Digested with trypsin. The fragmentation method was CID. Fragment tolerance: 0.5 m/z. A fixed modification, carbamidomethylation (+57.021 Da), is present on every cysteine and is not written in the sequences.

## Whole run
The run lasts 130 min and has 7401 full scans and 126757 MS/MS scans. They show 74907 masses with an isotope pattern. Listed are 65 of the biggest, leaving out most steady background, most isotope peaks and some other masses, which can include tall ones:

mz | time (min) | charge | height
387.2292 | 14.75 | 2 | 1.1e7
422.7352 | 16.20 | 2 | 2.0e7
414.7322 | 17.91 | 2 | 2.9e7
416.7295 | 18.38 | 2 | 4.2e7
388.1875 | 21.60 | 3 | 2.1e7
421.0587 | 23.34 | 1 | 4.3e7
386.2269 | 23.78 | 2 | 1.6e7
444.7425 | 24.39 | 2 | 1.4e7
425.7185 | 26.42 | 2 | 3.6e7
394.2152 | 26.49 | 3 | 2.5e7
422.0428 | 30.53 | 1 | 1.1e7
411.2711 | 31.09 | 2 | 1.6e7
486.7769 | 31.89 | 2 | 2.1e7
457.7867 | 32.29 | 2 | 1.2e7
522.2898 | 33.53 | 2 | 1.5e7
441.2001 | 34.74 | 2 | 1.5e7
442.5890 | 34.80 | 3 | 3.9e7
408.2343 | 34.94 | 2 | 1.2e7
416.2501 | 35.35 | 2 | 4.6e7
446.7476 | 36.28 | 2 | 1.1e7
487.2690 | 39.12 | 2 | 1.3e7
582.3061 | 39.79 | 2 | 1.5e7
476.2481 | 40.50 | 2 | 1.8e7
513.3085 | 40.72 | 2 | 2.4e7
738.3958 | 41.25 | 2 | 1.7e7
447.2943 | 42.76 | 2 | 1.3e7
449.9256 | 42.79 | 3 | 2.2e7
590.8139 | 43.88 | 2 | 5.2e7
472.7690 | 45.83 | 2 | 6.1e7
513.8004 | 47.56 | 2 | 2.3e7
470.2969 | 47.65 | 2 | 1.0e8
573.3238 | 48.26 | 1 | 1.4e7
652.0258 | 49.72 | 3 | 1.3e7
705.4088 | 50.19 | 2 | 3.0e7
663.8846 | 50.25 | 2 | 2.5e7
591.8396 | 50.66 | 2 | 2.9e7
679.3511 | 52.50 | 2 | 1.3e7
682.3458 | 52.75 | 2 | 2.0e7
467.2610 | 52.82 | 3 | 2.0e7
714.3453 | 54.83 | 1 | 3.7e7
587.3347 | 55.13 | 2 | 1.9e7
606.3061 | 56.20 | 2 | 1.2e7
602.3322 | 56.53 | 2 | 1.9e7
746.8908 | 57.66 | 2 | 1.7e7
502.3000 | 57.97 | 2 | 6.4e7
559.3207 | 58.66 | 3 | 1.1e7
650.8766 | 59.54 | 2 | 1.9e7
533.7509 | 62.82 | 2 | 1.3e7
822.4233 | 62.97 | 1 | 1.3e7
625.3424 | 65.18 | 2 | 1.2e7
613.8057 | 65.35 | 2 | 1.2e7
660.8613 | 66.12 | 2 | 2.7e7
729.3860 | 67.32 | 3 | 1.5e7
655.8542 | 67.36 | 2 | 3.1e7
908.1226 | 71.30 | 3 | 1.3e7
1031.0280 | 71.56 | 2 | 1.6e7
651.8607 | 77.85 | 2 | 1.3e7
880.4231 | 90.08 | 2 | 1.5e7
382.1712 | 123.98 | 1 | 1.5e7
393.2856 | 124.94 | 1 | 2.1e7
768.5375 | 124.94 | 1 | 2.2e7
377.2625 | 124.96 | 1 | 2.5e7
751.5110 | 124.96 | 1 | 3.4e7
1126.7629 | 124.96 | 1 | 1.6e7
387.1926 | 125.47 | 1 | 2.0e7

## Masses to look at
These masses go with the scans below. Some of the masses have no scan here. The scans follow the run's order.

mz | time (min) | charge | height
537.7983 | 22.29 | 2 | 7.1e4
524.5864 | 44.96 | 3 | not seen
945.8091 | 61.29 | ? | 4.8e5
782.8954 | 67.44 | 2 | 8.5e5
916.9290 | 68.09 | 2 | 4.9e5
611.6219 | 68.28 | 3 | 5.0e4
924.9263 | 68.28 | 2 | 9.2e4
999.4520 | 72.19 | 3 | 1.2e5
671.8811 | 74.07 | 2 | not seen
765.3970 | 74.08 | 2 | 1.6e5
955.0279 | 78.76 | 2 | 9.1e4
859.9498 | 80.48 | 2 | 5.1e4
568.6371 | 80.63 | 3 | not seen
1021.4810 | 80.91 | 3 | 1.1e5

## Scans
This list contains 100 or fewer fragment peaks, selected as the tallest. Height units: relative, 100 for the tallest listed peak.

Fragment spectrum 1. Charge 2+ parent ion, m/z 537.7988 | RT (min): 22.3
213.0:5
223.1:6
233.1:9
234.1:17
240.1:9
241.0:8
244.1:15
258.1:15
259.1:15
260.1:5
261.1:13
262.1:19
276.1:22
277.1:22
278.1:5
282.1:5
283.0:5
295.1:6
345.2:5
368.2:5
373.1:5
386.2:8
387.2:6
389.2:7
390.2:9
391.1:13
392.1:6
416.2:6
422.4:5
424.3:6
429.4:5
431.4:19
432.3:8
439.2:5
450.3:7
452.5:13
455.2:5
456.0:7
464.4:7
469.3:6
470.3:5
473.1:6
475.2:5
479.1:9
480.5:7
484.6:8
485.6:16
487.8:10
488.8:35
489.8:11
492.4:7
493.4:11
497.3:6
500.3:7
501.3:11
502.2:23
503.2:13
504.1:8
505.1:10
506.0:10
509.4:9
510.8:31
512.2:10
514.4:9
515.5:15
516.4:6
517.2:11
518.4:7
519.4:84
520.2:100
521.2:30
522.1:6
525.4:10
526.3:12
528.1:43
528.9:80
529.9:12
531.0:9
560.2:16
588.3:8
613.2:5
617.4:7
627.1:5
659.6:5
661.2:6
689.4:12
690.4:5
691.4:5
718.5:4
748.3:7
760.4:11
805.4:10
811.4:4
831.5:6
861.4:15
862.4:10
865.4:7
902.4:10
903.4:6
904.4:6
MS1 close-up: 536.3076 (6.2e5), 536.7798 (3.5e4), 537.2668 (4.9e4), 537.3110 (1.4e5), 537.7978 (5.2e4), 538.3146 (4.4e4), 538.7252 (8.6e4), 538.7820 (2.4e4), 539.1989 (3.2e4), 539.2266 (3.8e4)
Ranked matches:
1) AVVSTGSGAAVR (good, 90%)
Annotation: y_3+ = 345.2 | y_4+ = 416.2 | b_6-H2O+ = 497.3 | b_6+ = 515.5 | b_6+ 13C = 516.4 | prec-H2O++ = 528.9 | y_6+ = 560.2 | y_7+ = 617.4 | y_8+ = 718.5 | y_9+ = 805.4 | y_10+ = 904.4

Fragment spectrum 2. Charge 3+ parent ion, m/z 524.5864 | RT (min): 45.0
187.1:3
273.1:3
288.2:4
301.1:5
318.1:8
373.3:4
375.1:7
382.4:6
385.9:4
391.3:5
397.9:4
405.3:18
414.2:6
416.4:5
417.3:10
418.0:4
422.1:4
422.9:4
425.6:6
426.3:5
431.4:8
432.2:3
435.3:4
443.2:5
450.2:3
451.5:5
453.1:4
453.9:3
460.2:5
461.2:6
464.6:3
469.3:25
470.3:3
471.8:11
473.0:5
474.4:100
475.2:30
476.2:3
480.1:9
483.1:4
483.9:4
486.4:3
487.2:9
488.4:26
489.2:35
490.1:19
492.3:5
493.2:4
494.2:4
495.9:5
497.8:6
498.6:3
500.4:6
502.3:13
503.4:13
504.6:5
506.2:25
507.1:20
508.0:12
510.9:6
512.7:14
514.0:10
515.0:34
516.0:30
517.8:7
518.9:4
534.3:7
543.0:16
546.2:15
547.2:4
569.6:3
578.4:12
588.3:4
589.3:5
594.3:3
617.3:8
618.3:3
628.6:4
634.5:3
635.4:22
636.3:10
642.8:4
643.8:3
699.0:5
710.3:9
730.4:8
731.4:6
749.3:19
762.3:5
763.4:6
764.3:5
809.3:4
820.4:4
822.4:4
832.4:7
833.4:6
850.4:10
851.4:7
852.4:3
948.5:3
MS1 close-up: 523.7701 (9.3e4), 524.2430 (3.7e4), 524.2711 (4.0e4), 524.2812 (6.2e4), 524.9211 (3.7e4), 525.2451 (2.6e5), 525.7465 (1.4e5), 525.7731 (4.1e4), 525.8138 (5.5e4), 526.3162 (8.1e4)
Ranked matches:
1) DEHEAQVQFALER (firm, 98%)
Annotation: b_7++ = 405.3 | y_3+ = 417.3 | b_8++ = 469.3 | y_4+ = 488.4 | b_9++ = 543.0 | b_10++ = 578.4 | y_5+ = 635.4 | y_5+ 13C = 636.3 | b_6+ = 710.3 | y_6+ = 763.4 | b_7+ = 809.3

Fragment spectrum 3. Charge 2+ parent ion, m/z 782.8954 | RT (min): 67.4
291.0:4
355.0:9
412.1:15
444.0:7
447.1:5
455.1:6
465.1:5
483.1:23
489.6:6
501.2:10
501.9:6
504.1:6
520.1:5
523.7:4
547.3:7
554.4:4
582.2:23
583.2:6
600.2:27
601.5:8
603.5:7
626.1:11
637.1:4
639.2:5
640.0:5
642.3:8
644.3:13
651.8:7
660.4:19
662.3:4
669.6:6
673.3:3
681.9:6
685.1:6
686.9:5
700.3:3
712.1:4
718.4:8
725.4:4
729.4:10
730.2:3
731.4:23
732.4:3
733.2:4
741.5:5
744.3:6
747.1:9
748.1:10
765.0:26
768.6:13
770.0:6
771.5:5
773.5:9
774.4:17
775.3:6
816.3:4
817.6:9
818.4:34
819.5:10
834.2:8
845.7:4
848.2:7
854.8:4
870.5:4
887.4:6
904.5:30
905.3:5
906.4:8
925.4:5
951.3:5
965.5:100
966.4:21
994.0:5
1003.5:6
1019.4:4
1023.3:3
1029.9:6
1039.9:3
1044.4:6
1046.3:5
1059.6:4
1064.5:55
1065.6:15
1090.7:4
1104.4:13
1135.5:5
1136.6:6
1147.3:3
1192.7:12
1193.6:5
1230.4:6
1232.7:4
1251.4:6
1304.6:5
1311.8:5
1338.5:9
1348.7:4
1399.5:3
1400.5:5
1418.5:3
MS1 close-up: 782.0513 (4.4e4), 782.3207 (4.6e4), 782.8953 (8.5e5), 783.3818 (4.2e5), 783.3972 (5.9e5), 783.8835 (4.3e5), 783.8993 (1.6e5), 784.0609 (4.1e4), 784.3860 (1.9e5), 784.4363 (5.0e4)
Ranked matches:
1) EDQGAVFSAIETVAK (firm, 99%)
Annotation: b_3-H2O+ = 355.0 | b_4-H2O+ = 412.1 | b_5-H2O+ = 483.1 | b_5+ = 501.2 | y_5+ = 547.3 | b_6-H2O+ = 582.2 | b_6+ = 600.2 | y_6+ = 660.4 | y_7+ = 731.4 | y_7+ 13C = 732.4 | b_8-H2O+ = 816.3 | y_8+ = 818.4 | y_8+ 13C = 819.5 | b_9-H2O+ = 887.4 | y_9+ = 965.5 | y_9+ 13C = 966.4 | y_10+ = 1064.5 | y_10+ 13C = 1065.6 | y_11+ = 1135.5 | y_12+ = 1192.7 | y_12+ 13C = 1193.6

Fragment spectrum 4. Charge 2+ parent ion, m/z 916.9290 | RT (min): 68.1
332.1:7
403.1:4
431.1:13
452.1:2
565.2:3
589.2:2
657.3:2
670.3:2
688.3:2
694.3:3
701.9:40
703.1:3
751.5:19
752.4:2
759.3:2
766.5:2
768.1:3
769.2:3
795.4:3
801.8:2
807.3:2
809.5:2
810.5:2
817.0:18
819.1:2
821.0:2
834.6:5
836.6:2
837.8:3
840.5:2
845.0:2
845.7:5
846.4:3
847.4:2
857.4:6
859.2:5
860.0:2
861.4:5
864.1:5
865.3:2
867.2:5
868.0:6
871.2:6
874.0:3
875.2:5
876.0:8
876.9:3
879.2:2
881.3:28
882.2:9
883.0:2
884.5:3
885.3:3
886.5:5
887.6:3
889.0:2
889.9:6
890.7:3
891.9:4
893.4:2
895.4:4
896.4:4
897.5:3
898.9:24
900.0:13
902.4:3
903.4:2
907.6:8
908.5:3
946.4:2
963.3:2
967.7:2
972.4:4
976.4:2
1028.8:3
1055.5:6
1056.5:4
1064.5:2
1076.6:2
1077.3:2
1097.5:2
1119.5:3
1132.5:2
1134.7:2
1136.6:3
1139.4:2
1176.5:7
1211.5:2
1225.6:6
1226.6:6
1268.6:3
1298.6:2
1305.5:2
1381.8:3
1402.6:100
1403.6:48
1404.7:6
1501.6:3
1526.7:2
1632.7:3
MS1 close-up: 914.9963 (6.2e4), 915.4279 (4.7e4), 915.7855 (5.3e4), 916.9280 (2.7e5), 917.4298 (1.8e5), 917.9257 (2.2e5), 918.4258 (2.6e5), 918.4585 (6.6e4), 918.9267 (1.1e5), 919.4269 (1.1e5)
Ranked matches:
1) TVMVPEGFDYELYNR (firm, 99%)
Annotation: b_3+ = 332.1 | a_4+ = 403.1 | b_4+ = 431.1 | y_4+ = 565.2 | b_6+ = 657.3 | y_5+ = 694.3 | y_11++ = 701.9 | y_12++ = 751.5 | y_13++ = 817.0 | y_6+ = 857.4 | b_8+ = 861.4 | y_7+ = 972.4 | b_9+ = 976.4 | y_8+ = 1119.5 | y_9+ = 1176.5 | b_11+ = 1268.6 | b_12+ = 1381.8 | y_11+ = 1402.6 | y_11+ 13C = 1403.6 | y_12+ = 1501.6 | b_13-H2O+ = 1526.7 | y_13+ = 1632.7

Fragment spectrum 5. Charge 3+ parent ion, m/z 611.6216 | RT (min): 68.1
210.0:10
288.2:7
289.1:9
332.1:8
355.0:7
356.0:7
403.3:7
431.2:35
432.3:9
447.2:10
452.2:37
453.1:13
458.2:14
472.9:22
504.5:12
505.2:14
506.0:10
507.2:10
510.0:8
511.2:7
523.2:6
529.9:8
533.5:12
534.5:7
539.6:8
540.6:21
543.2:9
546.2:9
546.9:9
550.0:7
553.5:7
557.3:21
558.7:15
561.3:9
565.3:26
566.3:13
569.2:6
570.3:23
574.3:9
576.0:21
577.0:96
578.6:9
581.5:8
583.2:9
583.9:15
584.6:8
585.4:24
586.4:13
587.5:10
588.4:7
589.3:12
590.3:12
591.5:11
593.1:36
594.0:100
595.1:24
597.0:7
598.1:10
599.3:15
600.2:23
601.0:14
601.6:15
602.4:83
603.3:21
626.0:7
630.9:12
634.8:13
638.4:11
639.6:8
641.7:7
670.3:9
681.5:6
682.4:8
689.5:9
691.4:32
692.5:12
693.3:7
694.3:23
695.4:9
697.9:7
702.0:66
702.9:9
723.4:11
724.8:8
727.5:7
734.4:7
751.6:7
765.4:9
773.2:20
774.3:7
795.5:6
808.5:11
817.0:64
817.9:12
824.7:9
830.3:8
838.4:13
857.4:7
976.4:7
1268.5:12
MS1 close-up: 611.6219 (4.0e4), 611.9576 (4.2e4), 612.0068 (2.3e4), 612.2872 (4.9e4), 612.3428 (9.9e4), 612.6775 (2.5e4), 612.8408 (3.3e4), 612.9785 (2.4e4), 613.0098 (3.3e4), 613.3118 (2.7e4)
The same neutral mass as scan 4, in a different charge state and at about the same time. Recurring here: scan 4's b_9+, b_11+, y_4+, y_5+, y_6+, y_11++, y_12++ and y_13++.
Ranked matches:
1) TVMVPEGFDYELYNR (firm, 99%)
Annotation: y_2+ = 289.1 | b_3+ = 332.1 | a_4+ = 403.3 | b_4+ or b_8++ = 431.2 | y_3+ = 452.2 | y_3+ 13C = 453.1 | y_4+ = 565.3 | b_10++ = 570.3 | b_11-H2O++ = 626.0 | b_11++ = 634.8 | b_12-H2O++ = 682.4 | b_12++ = 691.4 | y_5+ = 694.3 | y_5+ 13C = 695.4 | y_11++ = 702.0 | y_12++ = 751.6 | b_13++ = 773.2 | y_13++ = 817.0 | y_6+ = 857.4 | b_9+ = 976.4 | b_11+ = 1268.5

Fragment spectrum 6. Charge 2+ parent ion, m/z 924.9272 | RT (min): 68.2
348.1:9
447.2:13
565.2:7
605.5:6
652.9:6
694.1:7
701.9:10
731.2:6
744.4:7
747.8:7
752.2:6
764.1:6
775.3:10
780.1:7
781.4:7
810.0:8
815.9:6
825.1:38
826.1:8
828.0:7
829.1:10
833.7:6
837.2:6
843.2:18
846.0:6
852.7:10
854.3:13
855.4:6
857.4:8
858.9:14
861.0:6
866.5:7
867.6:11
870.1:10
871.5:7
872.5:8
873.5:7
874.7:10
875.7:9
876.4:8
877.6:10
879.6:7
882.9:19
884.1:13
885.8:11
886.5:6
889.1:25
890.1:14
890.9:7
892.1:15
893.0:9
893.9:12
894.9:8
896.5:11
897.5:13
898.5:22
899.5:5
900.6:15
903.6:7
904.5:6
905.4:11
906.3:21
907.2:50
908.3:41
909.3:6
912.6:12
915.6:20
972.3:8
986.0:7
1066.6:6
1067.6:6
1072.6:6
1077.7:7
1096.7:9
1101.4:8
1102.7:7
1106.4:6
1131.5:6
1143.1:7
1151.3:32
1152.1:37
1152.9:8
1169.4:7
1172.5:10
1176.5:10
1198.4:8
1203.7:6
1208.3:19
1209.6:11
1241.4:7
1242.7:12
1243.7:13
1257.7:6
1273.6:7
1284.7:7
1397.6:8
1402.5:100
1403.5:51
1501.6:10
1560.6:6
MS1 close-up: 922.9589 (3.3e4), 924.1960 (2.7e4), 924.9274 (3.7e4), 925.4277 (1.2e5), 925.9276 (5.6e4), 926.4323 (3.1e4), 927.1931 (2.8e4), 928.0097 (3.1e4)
Relative to scan 4, the neutral mass is about 16.00 Da heavier. Recurring here: scan 4's y_4+, y_6+, y_7+, y_9+, y_11+, y_11++ and y_12+. Moved by the same mass, divided by the ion's charge: scan 4's b_3+ to 348.1, b_4+ to 447.2, b_11+ to 1284.7, b_12+ to 1397.6, y_13++ to 825.1.
Ranked matches:
1) TVM[+15.9949]VPEGFDYELYNR (firm, 99%)
Annotation: b_3+ = 348.1 | b_4+ = 447.2 | y_4+ = 565.2 | y_11++ = 701.9 | y_13++ = 825.1 | y_6+ = 857.4 | y_14++ = 874.7 | y_7+ = 972.3 | y_8-H2O+ = 1101.4 | y_9+ = 1176.5 | b_11+ = 1284.7 | b_12+ = 1397.6 | y_11+ = 1402.5 | y_11+ 13C = 1403.5 | y_12+ = 1501.6 | b_13+ = 1560.6

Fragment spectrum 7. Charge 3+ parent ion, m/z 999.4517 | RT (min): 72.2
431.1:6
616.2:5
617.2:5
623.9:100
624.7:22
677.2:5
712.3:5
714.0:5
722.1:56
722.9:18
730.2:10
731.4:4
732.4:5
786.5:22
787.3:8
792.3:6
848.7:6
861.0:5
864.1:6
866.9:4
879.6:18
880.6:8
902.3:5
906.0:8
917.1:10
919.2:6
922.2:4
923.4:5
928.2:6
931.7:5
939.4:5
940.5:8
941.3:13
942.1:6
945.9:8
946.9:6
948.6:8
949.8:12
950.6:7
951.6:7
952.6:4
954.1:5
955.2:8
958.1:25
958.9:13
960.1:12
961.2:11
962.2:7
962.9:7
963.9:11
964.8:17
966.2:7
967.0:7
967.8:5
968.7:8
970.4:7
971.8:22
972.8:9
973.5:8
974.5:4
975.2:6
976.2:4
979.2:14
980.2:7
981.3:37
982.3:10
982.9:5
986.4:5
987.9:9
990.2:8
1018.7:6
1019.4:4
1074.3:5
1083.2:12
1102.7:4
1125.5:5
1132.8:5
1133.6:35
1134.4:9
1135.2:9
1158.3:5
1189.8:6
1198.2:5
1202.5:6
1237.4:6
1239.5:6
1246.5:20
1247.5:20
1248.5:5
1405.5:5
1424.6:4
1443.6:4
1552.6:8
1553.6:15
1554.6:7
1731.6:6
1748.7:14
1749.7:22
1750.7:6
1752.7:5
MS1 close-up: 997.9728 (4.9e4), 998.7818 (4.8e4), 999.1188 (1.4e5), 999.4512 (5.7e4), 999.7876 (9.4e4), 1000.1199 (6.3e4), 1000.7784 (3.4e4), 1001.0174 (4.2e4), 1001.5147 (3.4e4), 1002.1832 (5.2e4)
Ranked matches:
1) VDEDGTITENYWEPVPNDQDFVAANR at M+2 (good, 85%)
Annotation: y_4+ = 431.1 | y_11++ = 623.9 | y_13++ = 722.1 | b_7+ = 730.2 | y_14++ = 786.5 | y_7+ = 792.3 | y_15++ = 879.6 | b_16++ = 923.4 | b_10+ = 1074.3 | b_11+ = 1237.4 | y_11+ = 1246.5 | b_12-H2O+ = 1405.5 | b_13+ = 1552.6 | b_15+ = 1748.7

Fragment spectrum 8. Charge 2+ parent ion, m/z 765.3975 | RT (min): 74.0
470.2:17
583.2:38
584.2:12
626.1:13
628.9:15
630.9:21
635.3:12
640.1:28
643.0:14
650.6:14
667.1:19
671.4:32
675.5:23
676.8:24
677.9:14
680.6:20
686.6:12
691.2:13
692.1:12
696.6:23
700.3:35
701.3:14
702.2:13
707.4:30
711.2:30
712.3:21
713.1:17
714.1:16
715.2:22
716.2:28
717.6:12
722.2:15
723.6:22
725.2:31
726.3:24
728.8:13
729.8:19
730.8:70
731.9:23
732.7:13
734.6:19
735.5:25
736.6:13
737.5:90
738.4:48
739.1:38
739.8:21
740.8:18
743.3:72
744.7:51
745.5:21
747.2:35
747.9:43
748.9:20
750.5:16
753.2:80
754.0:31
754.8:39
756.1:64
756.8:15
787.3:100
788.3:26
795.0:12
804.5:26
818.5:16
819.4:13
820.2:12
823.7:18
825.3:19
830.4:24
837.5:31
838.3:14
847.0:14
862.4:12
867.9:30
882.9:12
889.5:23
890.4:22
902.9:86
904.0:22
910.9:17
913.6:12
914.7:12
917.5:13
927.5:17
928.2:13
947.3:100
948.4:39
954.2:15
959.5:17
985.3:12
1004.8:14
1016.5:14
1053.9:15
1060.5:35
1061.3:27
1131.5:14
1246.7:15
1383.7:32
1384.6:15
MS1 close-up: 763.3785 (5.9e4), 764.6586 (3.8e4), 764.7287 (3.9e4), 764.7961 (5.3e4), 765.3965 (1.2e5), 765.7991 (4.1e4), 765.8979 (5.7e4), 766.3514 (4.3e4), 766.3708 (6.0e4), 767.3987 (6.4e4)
Ranked matches:
1) GLIDALCSPDDLIK (firm, 99%)
Annotation: b_5+ = 470.2 | b_6+ = 583.2 | b_6+ 13C = 584.2 | y_6+ = 700.3 | y_6+ 13C = 701.3 | b_7+ = 743.3 | prec-H2O++ = 756.1 | y_7+ = 787.3 | y_7+ 13C = 788.3 | b_8+ = 830.4 | b_9+ = 927.5 | y_8+ = 947.3 | y_8+ 13C = 948.4 | y_9+ = 1060.5 | y_10+ = 1131.5 | y_11+ = 1246.7 | b_13+ = 1383.7 | b_13+ 13C = 1384.6

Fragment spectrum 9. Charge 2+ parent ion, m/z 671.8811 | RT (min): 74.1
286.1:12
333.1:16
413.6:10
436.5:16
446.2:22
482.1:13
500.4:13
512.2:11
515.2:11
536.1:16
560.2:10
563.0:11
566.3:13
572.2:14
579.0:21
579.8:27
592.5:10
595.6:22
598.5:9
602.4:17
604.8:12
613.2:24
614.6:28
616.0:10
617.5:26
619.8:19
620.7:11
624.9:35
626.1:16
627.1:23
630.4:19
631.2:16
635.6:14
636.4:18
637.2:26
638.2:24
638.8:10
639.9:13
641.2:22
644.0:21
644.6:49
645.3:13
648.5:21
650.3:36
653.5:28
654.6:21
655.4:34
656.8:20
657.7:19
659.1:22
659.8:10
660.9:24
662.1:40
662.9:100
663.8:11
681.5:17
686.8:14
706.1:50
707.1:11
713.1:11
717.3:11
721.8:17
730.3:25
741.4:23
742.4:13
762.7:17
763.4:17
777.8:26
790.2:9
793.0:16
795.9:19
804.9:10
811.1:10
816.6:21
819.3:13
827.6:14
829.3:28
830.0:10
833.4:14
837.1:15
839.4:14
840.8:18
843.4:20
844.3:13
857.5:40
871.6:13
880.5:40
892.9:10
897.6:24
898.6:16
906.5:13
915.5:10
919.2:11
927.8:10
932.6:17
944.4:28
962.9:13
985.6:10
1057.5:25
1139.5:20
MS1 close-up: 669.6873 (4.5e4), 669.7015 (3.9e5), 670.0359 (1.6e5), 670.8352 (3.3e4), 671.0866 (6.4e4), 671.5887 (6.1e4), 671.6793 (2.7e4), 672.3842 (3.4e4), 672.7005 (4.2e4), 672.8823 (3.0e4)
Ranked matches:
1) DAVITLQGVLEGK (tentative, 50%)
2) DAVLTLQGVLEGK (tentative, 50%)
These differ only by I and L, which have the same mass.
Annotation for the leading candidate: b_3+ = 286.1 | y_3+ = 333.1 | y_4+ = 446.2 | y_6+ = 602.4 | b_6+ = 613.2 | prec-H2O++ = 662.9 | y_7+ = 730.3 | b_7+ = 741.4 | b_7+ 13C = 742.4 | y_8+ = 843.4 | y_8+ 13C = 844.3 | y_9+ = 944.4 | y_10+ = 1057.5 | b_11+ = 1139.5

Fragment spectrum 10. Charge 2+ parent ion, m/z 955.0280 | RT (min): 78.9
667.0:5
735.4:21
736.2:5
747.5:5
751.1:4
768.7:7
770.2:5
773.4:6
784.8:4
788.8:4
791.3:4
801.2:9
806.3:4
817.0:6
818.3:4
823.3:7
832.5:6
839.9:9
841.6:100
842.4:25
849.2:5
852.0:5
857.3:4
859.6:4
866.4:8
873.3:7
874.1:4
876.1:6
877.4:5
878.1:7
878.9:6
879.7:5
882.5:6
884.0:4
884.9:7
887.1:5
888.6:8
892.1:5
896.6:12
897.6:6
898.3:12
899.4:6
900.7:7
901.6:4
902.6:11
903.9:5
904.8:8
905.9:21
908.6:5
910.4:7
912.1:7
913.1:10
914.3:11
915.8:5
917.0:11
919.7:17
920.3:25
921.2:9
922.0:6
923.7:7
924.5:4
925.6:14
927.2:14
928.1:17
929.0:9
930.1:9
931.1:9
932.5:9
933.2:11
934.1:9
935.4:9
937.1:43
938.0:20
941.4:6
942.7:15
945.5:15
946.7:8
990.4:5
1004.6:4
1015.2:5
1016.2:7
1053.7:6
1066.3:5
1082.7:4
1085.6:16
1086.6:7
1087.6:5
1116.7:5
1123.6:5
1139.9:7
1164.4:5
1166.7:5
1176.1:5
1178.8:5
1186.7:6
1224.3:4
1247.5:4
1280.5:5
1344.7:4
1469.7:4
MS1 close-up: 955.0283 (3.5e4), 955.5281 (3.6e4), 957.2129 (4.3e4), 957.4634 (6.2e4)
Ranked matches: unknown

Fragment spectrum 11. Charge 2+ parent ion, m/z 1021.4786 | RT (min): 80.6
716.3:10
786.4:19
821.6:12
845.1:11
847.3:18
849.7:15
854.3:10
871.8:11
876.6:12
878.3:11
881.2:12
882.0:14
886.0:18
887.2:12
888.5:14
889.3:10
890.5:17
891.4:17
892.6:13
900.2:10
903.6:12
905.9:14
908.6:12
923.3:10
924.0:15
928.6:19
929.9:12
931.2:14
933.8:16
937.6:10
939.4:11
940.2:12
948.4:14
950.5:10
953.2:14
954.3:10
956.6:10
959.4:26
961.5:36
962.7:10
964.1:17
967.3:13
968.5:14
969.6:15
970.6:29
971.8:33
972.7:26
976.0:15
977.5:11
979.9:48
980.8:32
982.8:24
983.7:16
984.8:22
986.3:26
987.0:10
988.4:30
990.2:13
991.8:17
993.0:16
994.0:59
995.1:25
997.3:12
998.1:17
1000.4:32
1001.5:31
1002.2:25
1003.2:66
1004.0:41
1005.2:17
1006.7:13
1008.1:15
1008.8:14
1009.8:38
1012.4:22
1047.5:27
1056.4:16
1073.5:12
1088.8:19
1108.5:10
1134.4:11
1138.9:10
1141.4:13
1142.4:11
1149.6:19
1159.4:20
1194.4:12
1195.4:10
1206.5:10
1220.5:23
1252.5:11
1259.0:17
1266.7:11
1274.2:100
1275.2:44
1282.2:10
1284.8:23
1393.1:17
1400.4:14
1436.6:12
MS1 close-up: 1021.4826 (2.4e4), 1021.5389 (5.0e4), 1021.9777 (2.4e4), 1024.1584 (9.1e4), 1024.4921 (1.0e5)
Ranked matches: none found

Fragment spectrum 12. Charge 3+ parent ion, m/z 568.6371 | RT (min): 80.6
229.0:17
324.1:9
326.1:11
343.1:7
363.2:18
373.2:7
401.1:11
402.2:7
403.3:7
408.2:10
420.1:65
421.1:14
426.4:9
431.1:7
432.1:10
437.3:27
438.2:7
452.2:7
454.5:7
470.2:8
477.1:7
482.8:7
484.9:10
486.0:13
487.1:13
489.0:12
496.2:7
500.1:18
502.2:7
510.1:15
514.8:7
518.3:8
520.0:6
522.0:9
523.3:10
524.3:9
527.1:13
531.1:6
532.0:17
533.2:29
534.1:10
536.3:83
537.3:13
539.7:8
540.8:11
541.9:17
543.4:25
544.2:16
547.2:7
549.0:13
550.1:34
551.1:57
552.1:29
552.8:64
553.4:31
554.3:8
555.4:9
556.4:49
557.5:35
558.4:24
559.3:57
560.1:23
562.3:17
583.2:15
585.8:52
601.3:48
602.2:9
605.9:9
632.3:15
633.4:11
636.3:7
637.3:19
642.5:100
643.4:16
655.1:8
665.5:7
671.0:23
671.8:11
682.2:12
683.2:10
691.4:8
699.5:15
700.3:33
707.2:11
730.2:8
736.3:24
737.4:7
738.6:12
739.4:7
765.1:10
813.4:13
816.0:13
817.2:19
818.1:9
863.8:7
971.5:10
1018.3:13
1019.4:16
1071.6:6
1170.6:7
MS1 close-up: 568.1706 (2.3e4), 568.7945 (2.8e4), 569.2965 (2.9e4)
Ranked matches:
1) VQLGNITVDMVLGGMR at M+1 (fair, 80%)
2) VQLGNITVDMVIGGMR at M+1 (speculative, 5%)
These differ only by I and L, which have the same mass.
Annotation for the leading candidate: y_3+ = 363.2 | y_4+ = 420.1 | y_4+ 13C = 421.1 | y_5+ = 533.2 | y_5+ 13C = 534.1 | b_10++ = 536.3 | y_10++ = 539.7 | b_11++ = 585.8 | y_6+ = 632.3 | b_12++ = 642.5 | b_13++ = 671.0 | y_13++ = 682.2 | b_14++ = 699.5 | y_14++ = 738.6 | b_15++ = 765.1 | b_10+ = 1071.6 | b_11+ = 1170.6

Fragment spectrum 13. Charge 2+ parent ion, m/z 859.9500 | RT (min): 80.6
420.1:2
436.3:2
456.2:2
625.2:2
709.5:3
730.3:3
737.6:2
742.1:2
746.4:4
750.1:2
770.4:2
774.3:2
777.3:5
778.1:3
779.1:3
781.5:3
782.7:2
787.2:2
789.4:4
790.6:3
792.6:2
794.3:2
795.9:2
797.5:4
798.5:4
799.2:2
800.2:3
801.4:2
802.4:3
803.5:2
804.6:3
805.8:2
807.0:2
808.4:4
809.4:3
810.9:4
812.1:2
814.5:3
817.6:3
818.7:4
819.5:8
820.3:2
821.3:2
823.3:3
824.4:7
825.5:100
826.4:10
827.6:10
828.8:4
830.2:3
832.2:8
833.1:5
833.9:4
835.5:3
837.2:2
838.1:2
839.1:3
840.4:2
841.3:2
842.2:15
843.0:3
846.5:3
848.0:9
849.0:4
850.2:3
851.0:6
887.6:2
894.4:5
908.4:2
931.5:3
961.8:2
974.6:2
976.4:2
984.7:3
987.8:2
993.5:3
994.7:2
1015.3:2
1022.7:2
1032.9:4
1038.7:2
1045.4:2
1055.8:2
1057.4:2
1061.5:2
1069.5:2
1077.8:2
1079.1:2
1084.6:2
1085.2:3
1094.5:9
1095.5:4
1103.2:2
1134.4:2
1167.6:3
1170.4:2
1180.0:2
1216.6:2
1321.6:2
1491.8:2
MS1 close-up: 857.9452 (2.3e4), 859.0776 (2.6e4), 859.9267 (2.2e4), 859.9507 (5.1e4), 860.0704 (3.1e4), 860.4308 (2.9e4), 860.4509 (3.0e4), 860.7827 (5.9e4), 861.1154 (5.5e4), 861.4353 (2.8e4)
Ranked matches:
1) VQLGNITVDMVLGGM[+15.9949]R (fair, 65%)
2) VQLGNITVDM[+15.9949]VIGGMR (speculative, 25%)
3) VQLGNITVDMVIGGM[+15.9949]R (speculative, 5%)
Annotation for the leading candidate: b_6+ = 625.2 | b_7-NH3+ = 709.5 | b_8-NH3+ = 808.4 | b_8-NH3+ 13C = 809.4 | b_8+ = 825.5 | b_8+ 13C = 826.4 | y_8+ = 894.4 | y_9+ = 993.5 | y_9+ 13C = 994.7 | y_10+ = 1094.5 | y_10+ 13C = 1095.5

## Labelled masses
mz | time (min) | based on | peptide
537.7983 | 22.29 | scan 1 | AVVSTGSGAAVR
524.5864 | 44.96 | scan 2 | DEHEAQVQFALER
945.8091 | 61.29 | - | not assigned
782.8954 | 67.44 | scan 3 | EDQGAVFSAIETVAK
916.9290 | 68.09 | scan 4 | TVMVPEGFDYELYNR
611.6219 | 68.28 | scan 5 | TVMVPEGFDYELYNR
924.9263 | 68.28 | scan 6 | TVM[+15.9949]VPEGFDYELYNR
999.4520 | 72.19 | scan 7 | VDEDGTITENYWEPVPNDQDFVAANR at M+2
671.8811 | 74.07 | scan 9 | DAVITLQGVLEGK (I or L uncertain)
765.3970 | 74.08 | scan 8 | GLIDALCSPDDLIK
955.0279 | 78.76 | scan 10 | not assigned
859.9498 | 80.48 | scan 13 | VQLGNITVDMVLGGM[+15.9949]R (site uncertain)
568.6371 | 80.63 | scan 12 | VQLGNITVDMVLGGMR at M+1 (I or L uncertain)
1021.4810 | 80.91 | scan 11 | not assigned